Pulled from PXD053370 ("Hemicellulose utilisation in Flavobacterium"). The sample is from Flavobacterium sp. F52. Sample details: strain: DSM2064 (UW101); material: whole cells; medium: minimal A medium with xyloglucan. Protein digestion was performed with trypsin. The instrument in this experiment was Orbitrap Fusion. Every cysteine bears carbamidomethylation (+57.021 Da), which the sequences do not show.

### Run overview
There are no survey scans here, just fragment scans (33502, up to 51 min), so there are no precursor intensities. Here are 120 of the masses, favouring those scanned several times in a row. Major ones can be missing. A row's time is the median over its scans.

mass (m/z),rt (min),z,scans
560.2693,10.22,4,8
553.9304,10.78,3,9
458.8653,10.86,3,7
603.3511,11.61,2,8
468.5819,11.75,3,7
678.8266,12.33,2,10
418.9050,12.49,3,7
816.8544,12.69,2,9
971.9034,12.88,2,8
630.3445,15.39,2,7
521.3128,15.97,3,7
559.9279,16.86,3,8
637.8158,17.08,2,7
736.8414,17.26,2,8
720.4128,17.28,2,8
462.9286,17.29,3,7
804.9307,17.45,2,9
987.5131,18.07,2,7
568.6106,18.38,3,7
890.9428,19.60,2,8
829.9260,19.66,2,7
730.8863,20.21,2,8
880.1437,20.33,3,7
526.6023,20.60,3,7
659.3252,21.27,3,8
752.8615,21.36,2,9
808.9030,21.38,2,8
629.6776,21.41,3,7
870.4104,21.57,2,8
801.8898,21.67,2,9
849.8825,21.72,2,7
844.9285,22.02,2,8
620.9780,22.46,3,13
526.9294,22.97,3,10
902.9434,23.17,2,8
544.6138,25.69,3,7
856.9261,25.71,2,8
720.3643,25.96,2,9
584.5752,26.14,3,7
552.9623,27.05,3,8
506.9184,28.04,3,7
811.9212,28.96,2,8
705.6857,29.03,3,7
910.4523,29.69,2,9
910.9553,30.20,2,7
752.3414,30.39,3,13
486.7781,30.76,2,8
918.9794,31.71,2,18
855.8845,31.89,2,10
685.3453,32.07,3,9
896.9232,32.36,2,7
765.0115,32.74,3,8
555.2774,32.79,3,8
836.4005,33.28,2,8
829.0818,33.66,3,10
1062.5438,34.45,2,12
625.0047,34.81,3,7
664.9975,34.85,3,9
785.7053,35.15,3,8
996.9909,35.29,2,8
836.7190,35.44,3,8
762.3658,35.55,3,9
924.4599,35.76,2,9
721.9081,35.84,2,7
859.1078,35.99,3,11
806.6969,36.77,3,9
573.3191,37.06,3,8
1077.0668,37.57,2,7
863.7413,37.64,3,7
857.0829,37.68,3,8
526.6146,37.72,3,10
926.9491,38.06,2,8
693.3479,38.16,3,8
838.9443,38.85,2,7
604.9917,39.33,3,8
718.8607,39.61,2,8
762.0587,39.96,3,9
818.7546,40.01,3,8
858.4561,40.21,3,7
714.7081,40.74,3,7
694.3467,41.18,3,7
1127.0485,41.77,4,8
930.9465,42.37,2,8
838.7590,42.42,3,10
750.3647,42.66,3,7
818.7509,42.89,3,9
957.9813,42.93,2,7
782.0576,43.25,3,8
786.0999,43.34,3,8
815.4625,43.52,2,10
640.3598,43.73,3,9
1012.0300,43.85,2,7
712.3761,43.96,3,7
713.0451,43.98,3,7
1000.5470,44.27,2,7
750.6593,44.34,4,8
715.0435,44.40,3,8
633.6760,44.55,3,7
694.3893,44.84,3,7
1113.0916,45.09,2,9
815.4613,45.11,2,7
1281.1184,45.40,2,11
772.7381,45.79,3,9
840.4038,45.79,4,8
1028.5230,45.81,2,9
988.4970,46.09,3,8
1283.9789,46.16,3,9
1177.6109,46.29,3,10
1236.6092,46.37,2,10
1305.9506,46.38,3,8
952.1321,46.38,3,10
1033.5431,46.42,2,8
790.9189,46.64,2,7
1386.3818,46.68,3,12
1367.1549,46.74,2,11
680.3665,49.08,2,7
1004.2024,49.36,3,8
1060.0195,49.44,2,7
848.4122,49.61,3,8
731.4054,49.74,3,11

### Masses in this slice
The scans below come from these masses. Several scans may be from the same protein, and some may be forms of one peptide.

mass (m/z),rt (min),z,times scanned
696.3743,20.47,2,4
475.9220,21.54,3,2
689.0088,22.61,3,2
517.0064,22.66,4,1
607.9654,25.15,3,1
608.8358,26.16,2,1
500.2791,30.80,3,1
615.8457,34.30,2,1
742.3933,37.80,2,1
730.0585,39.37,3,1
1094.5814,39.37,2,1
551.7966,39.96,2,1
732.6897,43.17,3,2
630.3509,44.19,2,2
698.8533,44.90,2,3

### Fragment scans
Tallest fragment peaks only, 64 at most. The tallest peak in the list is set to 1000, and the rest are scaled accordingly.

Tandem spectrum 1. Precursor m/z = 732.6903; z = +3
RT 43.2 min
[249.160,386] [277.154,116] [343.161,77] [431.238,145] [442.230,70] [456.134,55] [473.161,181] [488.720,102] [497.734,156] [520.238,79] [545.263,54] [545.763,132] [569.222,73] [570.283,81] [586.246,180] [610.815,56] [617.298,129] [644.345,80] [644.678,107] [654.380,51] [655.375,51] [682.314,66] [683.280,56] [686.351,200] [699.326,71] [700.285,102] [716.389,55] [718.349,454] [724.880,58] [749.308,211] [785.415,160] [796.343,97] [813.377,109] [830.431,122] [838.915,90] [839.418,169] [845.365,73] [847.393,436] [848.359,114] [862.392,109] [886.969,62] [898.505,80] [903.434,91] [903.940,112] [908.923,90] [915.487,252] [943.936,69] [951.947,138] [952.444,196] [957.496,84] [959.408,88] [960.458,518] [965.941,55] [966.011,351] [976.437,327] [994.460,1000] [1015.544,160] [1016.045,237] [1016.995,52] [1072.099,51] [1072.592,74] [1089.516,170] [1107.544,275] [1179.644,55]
Assignments: 431.238 is y3 +HFK | 617.298 is y5 +AD | 718.349 is y6 +T | 847.393 is y7 +E | 994.460 is y8 +F | 497.734 is y8^2+ | 1107.544 is y9 +I | 610.815 is y10^2+ +L | 838.915 is y14^2+ | 903.434 is y15^2+ +E | 960.458 is y16^2+ +N | 1016.995 is y17^2+ +I | 277.154 is b2 +YI | 520.238 is b4 +NE | 749.308 is b6 +ND | 862.392 is b7 +I | 976.437 is b8 +N | 1089.516 is b9 +L | 951.947 is b16^2+ | 545.763 is y9-17^2+ | 845.365 is b7-17 | 959.408 is b8-17 | 249.160 is a2 | 343.161 is internal-NDI | 473.161 is internal-NEND | 839.418 is y14^2+ isotope | 903.940 is y15^2+ isotope | 952.444 is b16^2+ isotope
Interpretation: YINENDINLIFETADHFK
ID confidence: near certain
Alternative assignments: none in contention
From: Aspartate carbamoyltransferase (pyrB, A0ABY0LSF1, Flavobacterium anhuiense)

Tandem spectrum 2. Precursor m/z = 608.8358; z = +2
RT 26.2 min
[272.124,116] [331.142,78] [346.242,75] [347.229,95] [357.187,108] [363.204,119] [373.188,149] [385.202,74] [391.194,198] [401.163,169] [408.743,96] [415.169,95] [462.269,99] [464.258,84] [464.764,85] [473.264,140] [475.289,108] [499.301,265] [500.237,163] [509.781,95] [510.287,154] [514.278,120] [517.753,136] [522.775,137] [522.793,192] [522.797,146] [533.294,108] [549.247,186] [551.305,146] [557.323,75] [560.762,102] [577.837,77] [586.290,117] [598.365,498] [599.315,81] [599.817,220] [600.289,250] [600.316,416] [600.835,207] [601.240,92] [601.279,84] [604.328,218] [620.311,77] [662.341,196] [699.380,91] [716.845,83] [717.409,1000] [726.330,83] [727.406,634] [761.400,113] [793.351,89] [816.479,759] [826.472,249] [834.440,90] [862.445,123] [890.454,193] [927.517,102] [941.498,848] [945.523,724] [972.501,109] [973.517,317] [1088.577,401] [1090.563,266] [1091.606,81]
Assignments: 499.301 is y4 | 598.365 is y5 +V | 727.406 is y6 +E | 826.472 is y7 +V | 941.498 is y8 +D | 1088.577 is y9 +F | 391.194 is b3 +KFD | 473.264 is b8^2+ | 373.188 is b3-18 | 464.258 is b8-18^2+ | 363.204 is a3 | 600.316 is precursor-17^2+ | 464.764 is b8-18^2+ isotope
Interpretation: KFDVEVINPR
ID confidence: near certain
Alternative assignments: none in contention
From: Stage V sporulation protein D (spoVD_1, A0AAC9GH42, Flavobacterium anhuiense)

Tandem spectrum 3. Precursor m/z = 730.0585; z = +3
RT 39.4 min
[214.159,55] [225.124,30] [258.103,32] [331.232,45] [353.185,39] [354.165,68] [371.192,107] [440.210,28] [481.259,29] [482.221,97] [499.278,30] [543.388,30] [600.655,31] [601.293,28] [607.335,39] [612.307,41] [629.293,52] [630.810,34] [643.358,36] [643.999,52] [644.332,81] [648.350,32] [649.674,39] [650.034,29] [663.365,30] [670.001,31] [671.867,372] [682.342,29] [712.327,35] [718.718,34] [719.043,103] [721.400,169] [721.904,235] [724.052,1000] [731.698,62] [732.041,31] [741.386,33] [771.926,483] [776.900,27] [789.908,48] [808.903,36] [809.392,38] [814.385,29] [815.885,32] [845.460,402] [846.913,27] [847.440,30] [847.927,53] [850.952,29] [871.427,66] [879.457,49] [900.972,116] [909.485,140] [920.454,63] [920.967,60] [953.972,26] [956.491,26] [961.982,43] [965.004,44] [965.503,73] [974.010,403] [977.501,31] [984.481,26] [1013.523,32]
Assignments: 331.232 is y3 +LAK | 543.388 is y5 +LV | 643.358 is y11^2+ | 671.867 is y12^2+ +G | 721.400 is y13^2+ +V | 771.926 is y14^2+ +T | 845.460 is y15^2+ +F | 909.485 is y16^2+ +Q | 974.010 is y17^2+ +E | 649.674 is y17^3+ | 371.192 is b3 +QIE | 900.972 is y16-17^2+ | 965.004 is y17-18^2+ | 965.503 is y17-17^2+ | 225.124 is b2-17 | 353.185 is b3-18 | 354.165 is b3-17 | 482.221 is b4-17 | 629.293 is b5-17 | 814.385 is b14-18^2+ | 871.427 is b15-17^2+ | 920.454 is b16-18^2+ | 977.501 is b17-17^2+ | 724.052 is precursor-18^3+ | 721.904 is y13^2+ isotope
Interpretation: QIEQFTVGNDRELDLVLAK
ID confidence: near certain
Alternative assignments: none in contention
From: Argininosuccinate lyase (argH, A0AAC9D488, Flavobacterium anhuiense)

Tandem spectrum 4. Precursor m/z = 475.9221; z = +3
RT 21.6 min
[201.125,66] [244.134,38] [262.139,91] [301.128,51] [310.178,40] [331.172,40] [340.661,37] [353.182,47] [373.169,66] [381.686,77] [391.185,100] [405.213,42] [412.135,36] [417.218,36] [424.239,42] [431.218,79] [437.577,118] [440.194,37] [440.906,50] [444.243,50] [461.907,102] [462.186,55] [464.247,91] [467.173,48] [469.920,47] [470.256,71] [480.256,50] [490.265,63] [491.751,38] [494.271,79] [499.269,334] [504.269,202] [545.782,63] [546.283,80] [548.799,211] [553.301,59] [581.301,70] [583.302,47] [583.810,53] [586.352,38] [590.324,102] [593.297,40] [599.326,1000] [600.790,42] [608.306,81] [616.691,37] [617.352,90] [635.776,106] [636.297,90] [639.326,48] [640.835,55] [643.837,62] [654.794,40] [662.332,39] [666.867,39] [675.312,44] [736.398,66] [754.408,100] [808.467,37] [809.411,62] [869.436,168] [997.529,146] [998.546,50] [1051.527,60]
Assignments: 262.139 is y2 +DK | 391.185 is y3 +E | 504.269 is y4 +L | 617.352 is y5 +I | 754.408 is y6 +H | 869.436 is y7 +D | 997.529 is y8 +K | 499.269 is y8^2+ | 548.799 is y9^2+ +V | 599.326 is y10^2+ +T | 809.411 is b7 | 405.213 is b7^2+ | 373.169 is y3-18 | 736.398 is y6-18 | 490.265 is y8-18^2+ | 590.324 is y10-18^2+ | 201.125 is a2 | 469.920 is precursor-18^3+ | 444.243 is internal-TVKD | 480.256 is internal-VKDH | 494.271 is internal-KDHI | 470.256 is precursor-18^3+ isotope
Interpretation: DITVKDHILEDK
ID confidence: near certain
Alternative assignments: none in contention
From: Argininosuccinate lyase (argH, A0AAC9D488, Flavobacterium anhuiense)

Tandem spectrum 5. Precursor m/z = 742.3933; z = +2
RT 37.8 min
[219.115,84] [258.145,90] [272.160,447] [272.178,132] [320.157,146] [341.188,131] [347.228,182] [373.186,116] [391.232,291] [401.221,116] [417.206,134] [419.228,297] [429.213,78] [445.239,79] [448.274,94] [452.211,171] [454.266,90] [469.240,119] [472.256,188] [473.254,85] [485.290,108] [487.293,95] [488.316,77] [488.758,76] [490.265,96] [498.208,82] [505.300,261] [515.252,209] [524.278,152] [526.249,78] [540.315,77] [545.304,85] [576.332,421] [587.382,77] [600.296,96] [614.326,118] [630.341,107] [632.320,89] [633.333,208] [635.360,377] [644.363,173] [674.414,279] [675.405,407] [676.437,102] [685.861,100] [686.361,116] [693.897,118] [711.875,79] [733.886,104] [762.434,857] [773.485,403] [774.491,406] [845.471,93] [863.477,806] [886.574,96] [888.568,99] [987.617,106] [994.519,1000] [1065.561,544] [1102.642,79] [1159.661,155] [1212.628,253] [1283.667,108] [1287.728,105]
Assignments: 347.228 is y3 +LSK | 448.274 is y4 +T | 505.300 is y5 +G | 576.332 is y6 +A | 675.405 is y7 +V | 762.434 is y8 +S | 863.477 is y9 +T | 994.519 is y10 +M | 1065.561 is y11 +A | 1212.628 is y12 +F | 1283.667 is y13 +A | 272.160 is b3 +TVA | 419.228 is b4 +F | 490.265 is b5 +A | 487.293 is y5-18 | 845.471 is y9-18 | 488.758 is y10-18^2+ | 524.278 is y11-18^2+ | 633.333 is y13-18^2+ | 401.221 is b4-18 | 472.256 is b5-18 | 391.232 is a4 | 733.886 is precursor-17^2+ | 258.145 is internal-SVA
Interpretation: TVAFAMTSVAGTLSK
ID confidence: near certain
Alternative assignments: none in contention
From: Argininosuccinate lyase (argH, A0AAC9D488, Flavobacterium anhuiense)

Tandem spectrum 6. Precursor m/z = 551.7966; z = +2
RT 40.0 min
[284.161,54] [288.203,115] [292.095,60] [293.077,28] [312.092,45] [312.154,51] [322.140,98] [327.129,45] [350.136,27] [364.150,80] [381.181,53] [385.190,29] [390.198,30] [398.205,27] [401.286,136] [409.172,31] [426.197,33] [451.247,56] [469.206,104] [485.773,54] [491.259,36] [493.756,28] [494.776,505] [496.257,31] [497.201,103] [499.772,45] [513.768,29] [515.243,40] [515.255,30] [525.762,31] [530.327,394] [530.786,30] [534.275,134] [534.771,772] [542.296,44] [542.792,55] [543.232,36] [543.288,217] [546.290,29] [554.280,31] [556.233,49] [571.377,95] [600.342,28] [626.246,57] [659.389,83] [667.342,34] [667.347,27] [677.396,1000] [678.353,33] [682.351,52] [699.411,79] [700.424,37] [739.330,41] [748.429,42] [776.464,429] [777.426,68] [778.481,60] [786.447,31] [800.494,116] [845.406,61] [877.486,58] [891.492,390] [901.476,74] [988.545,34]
Assignments: 288.203 is y2 +IR | 401.286 is y3 +L | 530.327 is y4 +E | 677.396 is y5 +F | 776.464 is y6 +V | 891.492 is y7 +D | 988.545 is y8 +P | 494.776 is y8^2+ | 327.129 is b3 +NPD | 426.197 is b4 +V | 659.389 is y5-18 | 485.773 is y8-18^2+ | 409.172 is b4-17 | 556.233 is b5-17 | 398.205 is a4 | 542.792 is precursor-18^2+ | 543.288 is precursor-17^2+ | 312.154 is internal-PDV | 390.198 is internal-FEL
Interpretation: NPDVFELIR
ID confidence: near certain
Alternative assignments: none in contention
From: Argininosuccinate lyase (argH, A0AAC9D488, Flavobacterium anhuiense)

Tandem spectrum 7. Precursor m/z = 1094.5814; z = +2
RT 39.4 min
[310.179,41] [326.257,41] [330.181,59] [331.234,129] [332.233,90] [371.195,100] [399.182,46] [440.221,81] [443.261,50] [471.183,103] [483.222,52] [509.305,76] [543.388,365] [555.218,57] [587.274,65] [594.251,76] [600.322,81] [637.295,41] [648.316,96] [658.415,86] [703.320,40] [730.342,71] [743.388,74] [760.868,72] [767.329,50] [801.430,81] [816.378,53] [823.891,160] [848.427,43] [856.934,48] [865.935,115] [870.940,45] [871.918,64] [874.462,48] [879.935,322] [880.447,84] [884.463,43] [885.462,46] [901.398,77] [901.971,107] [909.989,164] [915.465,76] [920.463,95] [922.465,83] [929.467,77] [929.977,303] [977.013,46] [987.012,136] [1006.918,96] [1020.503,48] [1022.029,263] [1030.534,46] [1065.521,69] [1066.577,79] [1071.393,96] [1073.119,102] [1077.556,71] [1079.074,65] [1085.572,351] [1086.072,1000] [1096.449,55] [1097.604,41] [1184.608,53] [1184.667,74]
Same neutral mass as scan 3, at another charge and at about the same time. Shared peaks include that scan's b3, y3 and y5.
Assignments: 331.234 is y3 +LAK | 543.388 is y5 +LV | 658.415 is y6 +D | 371.195 is b3 +QIE | 879.935 is b15^2+ | 929.467 is b16^2+ +V | 1022.029 is y18-17^2+ | 730.342 is b6-17 | 885.462 is b8-18 | 870.940 is b15-18^2+ | 920.463 is b16-18^2+ | 977.013 is b17-18^2+ | 1085.572 is precursor-18^2+ | 1086.072 is precursor-17^2+
Interpretation: QIEQFTVGNDRELDLVLAK
ID confidence: very likely
Alternative assignments: none in contention
From: Argininosuccinate lyase (argH, A0AAC9D488, Flavobacterium anhuiense)

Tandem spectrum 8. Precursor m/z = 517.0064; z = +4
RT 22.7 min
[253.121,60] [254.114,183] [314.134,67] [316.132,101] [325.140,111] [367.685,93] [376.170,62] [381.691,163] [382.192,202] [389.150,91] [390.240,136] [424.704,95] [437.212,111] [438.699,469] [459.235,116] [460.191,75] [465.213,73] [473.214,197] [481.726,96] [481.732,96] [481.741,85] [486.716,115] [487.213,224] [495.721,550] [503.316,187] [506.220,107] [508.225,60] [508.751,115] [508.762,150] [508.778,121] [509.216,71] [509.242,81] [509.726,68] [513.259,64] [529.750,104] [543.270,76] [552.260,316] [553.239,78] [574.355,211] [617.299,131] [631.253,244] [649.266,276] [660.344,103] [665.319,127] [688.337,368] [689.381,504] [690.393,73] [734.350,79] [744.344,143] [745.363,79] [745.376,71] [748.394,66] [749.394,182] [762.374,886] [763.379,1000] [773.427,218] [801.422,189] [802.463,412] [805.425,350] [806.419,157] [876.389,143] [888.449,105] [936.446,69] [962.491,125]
Assignments: 503.316 is y4 | 574.355 is y5 +A | 689.381 is y6 +D | 802.463 is y7 +L | 962.491 is y8 +C | 376.170 is b3 +HTH | 649.266 is b6 +EGS | 325.140 is b6^2+ | 876.389 is b8 +IN | 438.699 is b8^2+ | 495.721 is b9^2+ +N | 552.260 is b10^2+ +L | 631.253 is b6-18 | 316.132 is b6-18^2+ | 744.344 is b7-18 | 486.716 is b9-18^2+ | 389.150 is internal-CLD
Interpretation: HTHEGSINNLCLDAIKDK
ID confidence: near certain
Alternative assignments: none in contention
From: Argininosuccinate lyase (argH, A0AAC9D488, Flavobacterium anhuiense)

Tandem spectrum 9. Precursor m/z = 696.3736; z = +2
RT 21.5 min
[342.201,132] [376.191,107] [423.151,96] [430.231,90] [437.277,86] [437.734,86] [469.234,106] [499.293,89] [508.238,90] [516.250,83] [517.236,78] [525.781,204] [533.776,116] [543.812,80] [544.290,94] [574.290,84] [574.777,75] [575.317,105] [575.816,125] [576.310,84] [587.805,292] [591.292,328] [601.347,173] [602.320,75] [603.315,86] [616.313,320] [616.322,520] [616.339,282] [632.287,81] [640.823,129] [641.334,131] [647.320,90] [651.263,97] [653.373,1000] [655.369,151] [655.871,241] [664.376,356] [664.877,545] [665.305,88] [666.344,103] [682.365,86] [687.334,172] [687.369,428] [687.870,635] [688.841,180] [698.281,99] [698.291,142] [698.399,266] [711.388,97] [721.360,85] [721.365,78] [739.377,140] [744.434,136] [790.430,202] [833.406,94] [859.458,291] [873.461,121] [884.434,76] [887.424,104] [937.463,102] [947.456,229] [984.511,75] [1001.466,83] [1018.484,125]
Assignments: 499.293 is y4 | 653.373 is y6 +PG | 790.430 is y7 +H | 937.463 is y8 +M(ox) | 469.234 is y8^2+ | 525.781 is y9^2+ +I | 575.317 is y10^2+ +V | 342.201 is b3 +EIV | 602.320 is b5 +IM(ox) | 739.377 is b6 +H | 873.461 is y8-64 | 437.277 is b4-18 | 721.365 is b6-18 | 711.388 is a6 | 664.376 is precursor-64^2+ | 687.369 is precursor-18^2+ | 687.870 is precursor-17^2+ | 575.816 is y10^2+ isotope | 664.877 is precursor-64^2+ isotope
Interpretation: EIVIM(ox)HPGPINR
ID confidence: near certain
Alternative assignments: none in contention
From: Aspartate carbamoyltransferase (pyrB, A0ABY0LSF1, Flavobacterium anhuiense)
Probably co-isolated: EVFANTENLSNR (2+, m/z 697.34): 376.191 is y3 | 603.315 is y5 | 833.406 is y7 | 947.456 is y8 | 1018.484 is b9

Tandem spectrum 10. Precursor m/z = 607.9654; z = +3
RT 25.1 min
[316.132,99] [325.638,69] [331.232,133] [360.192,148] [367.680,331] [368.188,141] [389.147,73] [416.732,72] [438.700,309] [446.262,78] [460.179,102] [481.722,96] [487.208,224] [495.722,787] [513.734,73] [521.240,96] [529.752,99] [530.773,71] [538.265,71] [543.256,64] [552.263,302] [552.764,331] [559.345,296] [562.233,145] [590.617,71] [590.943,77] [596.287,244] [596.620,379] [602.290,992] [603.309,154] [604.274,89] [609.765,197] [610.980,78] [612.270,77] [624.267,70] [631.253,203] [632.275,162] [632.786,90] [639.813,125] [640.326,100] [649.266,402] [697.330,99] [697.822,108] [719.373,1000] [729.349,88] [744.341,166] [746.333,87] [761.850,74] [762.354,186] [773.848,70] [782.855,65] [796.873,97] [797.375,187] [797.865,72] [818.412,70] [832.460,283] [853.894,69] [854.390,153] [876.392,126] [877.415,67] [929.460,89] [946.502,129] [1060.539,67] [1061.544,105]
Compared with scan 8, the neutral mass is about 243.12 Da lighter. Shared peaks include that scan's b6, b8, b8^2+, b9^2+ and b10^2+. Moved by the same mass: scan 8's y5 to 331.232 (y3 here), y6 to 446.262 (y4 here), y7 to 559.345 (y5 here), y8 to 719.373 (y6 here).
Assignments: 331.232 is y3 +AIK | 446.262 is y4 +D | 559.345 is y5 +L | 719.373 is y6 +C | 360.192 is y6^2+ | 832.460 is y7 +L | 416.732 is y7^2+ | 946.502 is y8 +N | 1060.539 is y9 +N | 530.773 is y9^2+ | 562.233 is b5 | 649.266 is b6 +S | 762.354 is b7 +I | 876.392 is b8 +N | 438.700 is b8^2+ | 495.722 is b9^2+ +N | 552.263 is b10^2+ +L | 632.275 is b11^2+ +C | 746.333 is b13^2+ +LD | 487.208 is b4-18 | 631.253 is b6-18 | 316.132 is b6-18^2+ | 744.341 is b7-18 | 543.256 is b10-18^2+ | 602.290 is precursor-17^3+ | 389.147 is internal-CLD | 552.764 is b10^2+ isotope
Interpretation: HTHEGSINNLCLDAIK
ID confidence: near certain
Alternative assignments: none in contention
From: Argininosuccinate lyase (argH, A0AAC9D488, Flavobacterium anhuiense)

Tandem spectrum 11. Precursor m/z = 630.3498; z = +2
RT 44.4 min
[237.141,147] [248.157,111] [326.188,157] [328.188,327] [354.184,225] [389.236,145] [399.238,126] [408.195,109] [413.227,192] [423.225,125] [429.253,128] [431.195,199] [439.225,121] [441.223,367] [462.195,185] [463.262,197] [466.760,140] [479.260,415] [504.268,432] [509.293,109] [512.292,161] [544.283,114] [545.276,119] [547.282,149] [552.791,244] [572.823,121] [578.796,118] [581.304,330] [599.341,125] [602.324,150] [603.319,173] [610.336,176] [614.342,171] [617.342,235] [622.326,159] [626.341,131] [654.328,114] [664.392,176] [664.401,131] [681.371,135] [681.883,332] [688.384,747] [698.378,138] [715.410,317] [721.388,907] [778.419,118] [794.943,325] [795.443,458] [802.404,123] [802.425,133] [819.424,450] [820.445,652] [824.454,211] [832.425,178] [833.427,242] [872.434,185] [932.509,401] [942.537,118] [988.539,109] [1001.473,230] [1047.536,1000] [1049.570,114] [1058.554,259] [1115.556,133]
Assignments: 504.268 is y4 | 617.342 is y5 +I | 688.384 is y6 +A | 819.424 is y7 +M | 932.509 is y8 +L | 466.760 is y8^2+ | 1047.536 is y9 +D | 328.188 is b3 +LVD | 599.341 is y5-18 | 802.404 is y7-17 | 429.253 is internal-LMAI | 431.195 is internal-DLMA
Interpretation: LVDLMAILEDK
ID confidence: near certain
Alternative assignments: none in contention
From: Stage V sporulation protein D (spoVD_1, A0AAC9GH42, Flavobacterium anhuiense)

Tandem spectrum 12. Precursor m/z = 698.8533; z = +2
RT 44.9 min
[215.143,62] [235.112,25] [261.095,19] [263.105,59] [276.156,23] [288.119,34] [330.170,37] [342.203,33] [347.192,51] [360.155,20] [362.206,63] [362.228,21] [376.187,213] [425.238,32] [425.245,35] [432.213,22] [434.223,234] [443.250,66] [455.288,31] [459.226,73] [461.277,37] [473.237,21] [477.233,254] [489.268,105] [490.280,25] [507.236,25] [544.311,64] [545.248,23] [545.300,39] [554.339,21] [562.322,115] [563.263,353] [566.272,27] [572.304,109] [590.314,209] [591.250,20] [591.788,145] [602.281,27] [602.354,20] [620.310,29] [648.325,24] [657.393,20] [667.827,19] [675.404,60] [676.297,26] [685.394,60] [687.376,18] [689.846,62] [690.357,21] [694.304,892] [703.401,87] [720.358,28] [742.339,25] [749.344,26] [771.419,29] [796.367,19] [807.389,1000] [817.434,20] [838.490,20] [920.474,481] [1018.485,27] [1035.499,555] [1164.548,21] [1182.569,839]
Assignments: 276.156 is y2 +EK | 347.192 is y3 +A | 434.223 is y4 +S | 563.263 is y5 +E | 694.304 is y6 +M | 807.389 is y7 +L | 920.474 is y8 +L | 1035.499 is y9 +D | 1182.569 is y10 +F | 591.788 is y10^2+ | 648.325 is y11^2+ +L | 362.206 is b3 +TLF | 477.233 is b4 +D | 590.314 is b5 +L | 703.401 is b6 +L | 676.297 is y6-18 | 1164.548 is y10-18 | 459.226 is b4-18 | 572.304 is b5-18 | 685.394 is b6-18 | 562.322 is a5 | 675.404 is a6 | 689.846 is precursor-18^2+ | 288.119 is internal-ESA | 342.203 is internal-DLL | 376.187 is internal-LFD | 489.268 is internal-LFDL
Interpretation: TLFDLLMESAEK
ID confidence: near certain
Alternative assignments: none in contention
From: Argininosuccinate lyase (argH, A0AAC9D488, Flavobacterium anhuiense)

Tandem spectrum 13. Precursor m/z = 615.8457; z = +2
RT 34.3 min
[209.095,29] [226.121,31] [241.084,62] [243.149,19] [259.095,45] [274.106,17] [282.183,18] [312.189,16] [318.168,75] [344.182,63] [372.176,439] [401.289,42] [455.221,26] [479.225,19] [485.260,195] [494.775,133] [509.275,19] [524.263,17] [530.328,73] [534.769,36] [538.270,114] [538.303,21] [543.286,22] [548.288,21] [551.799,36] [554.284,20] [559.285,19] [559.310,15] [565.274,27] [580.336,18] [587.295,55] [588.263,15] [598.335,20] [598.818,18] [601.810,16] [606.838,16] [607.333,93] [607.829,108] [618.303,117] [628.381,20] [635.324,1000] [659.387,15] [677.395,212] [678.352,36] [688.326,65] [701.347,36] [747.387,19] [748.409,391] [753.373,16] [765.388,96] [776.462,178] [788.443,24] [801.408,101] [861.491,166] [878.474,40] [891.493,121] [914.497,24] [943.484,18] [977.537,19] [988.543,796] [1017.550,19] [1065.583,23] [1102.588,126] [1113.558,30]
Compared with scan 6, the neutral mass is about 128.10 Da heavier. The peaks in common include scan 6's y3, y4, y5, y6, y7, y8 and y8^2+. Moved by the same mass: scan 6's b3 to 455.221 (b4 here), b4 to 554.284 (b5 here).
Assignments: 401.289 is y3 +LIR | 530.328 is y4 +E | 677.395 is y5 +F | 776.462 is y6 +V | 891.493 is y7 +D | 988.543 is y8 +P | 494.775 is y8^2+ | 1102.588 is y9 +N | 551.799 is y9^2+ | 243.149 is b2 +KN | 455.221 is b4 +PD | 554.284 is b5 +V | 943.484 is b8 +FEL | 659.387 is y5-18 | 543.286 is y9-17^2+ | 226.121 is b2-17 | 606.838 is precursor-18^2+ | 607.333 is precursor-17^2+ | 588.263 is internal-PDVFE | 701.347 is internal-PDVFEL | 607.829 is precursor-17^2+ isotope
Interpretation: KNPDVFELIR
ID confidence: near certain
Alternative assignments: none in contention
From: Argininosuccinate lyase (argH, A0AAC9D488, Flavobacterium anhuiense)
Probably co-isolated: FGIIIESAEPR (2+, m/z 616.33): 559.285 is y5 | 688.326 is y6 | 801.408 is y7 | 914.497 is y8

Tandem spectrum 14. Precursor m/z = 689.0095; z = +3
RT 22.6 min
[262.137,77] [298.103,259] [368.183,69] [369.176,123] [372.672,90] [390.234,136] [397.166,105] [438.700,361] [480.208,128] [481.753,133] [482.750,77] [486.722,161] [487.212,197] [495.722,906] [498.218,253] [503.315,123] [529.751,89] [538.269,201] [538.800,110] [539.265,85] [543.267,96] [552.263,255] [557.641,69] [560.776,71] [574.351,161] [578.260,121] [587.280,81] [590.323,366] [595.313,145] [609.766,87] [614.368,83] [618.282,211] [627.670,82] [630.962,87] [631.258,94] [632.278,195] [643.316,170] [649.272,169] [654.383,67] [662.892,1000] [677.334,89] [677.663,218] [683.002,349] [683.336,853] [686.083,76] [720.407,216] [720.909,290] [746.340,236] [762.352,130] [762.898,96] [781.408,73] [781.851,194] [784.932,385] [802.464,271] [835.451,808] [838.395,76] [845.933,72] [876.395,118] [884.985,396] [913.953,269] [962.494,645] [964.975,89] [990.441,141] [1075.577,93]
The same neutral mass as scan 8, at another charge and at about the same time. Shared peaks include that scan's b8, b8^2+, b9^2+, b10^2+, y4, y5, y7 and y8.
Assignments: 262.137 is y2 +DK | 390.234 is y3 +K | 503.315 is y4 +I | 574.351 is y5 +A | 802.464 is y7 +LD | 962.494 is y8 +C | 481.753 is y8^2+ | 1075.577 is y9 +L | 595.313 is y10^2+ +N | 913.953 is y16^2+ | 643.316 is y17^3+ +T | 649.272 is b6 | 762.352 is b7 +I | 876.395 is b8 +N | 438.700 is b8^2+ | 990.441 is b9 +N | 495.722 is b9^2+ | 552.263 is b10^2+ +L | 632.278 is b11^2+ +C | 746.340 is b13^2+ +LD | 781.851 is b14^2+ +A | 838.395 is b15^2+ +I | 631.258 is b6-18 | 372.672 is b7-18^2+ | 486.722 is b9-18^2+ | 683.002 is precursor-18^3+ | 683.336 is precursor-17^3+
Interpretation: HTHEGSINNLCLDAIKDK
ID confidence: near certain
Alternative assignments: none in contention
From: Argininosuccinate lyase (argH, A0AAC9D488, Flavobacterium anhuiense)

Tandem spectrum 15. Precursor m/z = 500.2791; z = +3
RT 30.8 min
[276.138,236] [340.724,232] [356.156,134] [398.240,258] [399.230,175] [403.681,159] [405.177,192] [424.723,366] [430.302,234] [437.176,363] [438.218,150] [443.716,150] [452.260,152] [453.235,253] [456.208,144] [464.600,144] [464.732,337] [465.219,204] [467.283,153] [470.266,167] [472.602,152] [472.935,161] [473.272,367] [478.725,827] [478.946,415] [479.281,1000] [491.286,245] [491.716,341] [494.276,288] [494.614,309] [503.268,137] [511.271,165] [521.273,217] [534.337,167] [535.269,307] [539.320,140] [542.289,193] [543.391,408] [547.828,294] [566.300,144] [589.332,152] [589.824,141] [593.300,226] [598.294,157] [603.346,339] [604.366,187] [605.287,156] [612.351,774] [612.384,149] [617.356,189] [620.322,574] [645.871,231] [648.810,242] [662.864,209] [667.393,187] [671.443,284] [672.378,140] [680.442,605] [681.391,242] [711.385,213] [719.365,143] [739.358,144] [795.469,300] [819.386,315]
Assignments: 430.302 is y4 | 543.391 is y5 +L | 680.442 is y6 +H | 340.724 is y6^2+ | 795.469 is y7 +D | 398.240 is y7^2+ | 491.286 is y9^2+ +SV | 547.828 is y10^2+ +L | 612.351 is y11^2+ +E | 276.138 is b2 +M(ox)K | 405.177 is b3 +E | 605.287 is b5 +LS | 819.386 is b7 +VD | 478.725 is b8^2+ +H | 535.269 is b9^2+ +L | 620.322 is b11^2+ +LG | 539.320 is y10-17^2+ | 603.346 is y11-18^2+ | 667.393 is y12-18^2+ | 478.946 is precursor-64^3+ | 494.276 is precursor-18^3+ | 494.614 is precursor-18^3+ isotope
Interpretation: M(ox)KELSVDHLLGIK
ID confidence: near certain
Alternative assignments: none in contention
From: Aspartate carbamoyltransferase (pyrB, A0ABY0LSF1, Flavobacterium anhuiense)

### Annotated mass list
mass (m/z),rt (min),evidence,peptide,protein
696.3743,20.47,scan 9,EIVIM(ox)HPGPINR,pyrB
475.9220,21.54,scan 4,DITVKDHILEDK,argH
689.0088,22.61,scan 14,HTHEGSINNLCLDAIKDK,argH
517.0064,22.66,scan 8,HTHEGSINNLCLDAIKDK,argH
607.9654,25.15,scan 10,HTHEGSINNLCLDAIK,argH
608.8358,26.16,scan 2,KFDVEVINPR,Stage V sporulation protein D (A0AAC9GH42)
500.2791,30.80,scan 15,M(ox)KELSVDHLLGIK,pyrB
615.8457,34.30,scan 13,KNPDVFELIR,argH
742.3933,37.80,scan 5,TVAFAMTSVAGTLSK,argH
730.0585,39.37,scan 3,QIEQFTVGNDRELDLVLAK,argH
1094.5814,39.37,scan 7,QIEQFTVGNDRELDLVLAK,argH
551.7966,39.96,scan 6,NPDVFELIR,argH
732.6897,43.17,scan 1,YINENDINLIFETADHFK,pyrB
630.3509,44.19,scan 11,LVDLMAILEDK,Stage V sporulation protein D (A0AAC9GH42)
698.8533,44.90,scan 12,TLFDLLMESAEK,argH

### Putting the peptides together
- Scans 1, 9 and 15: 3 peptides of Aspartate carbamoyltransferase (pyrB, A0ABY0LSF1, Flavobacterium anhuiense). These scans cover residues 1-31 and 258-269 of its 309 residues.
- Scans 2 and 11: 2 peptides of Stage V sporulation protein D (spoVD_1, A0AAC9GH42, Flavobacterium anhuiense). These scans cover residues 310-320 and 467-476 of its 669 residues.
- Scans 3, 4, 5, 6, 7, 8, 10, 12, 13 and 14: 8 peptides of Argininosuccinate lyase (argH, A0AAC9D488, Flavobacterium anhuiense). These scans cover residues 13-31, 133-144, 237-251, 284-293, 348-359 and 404-421 of its 426 residues.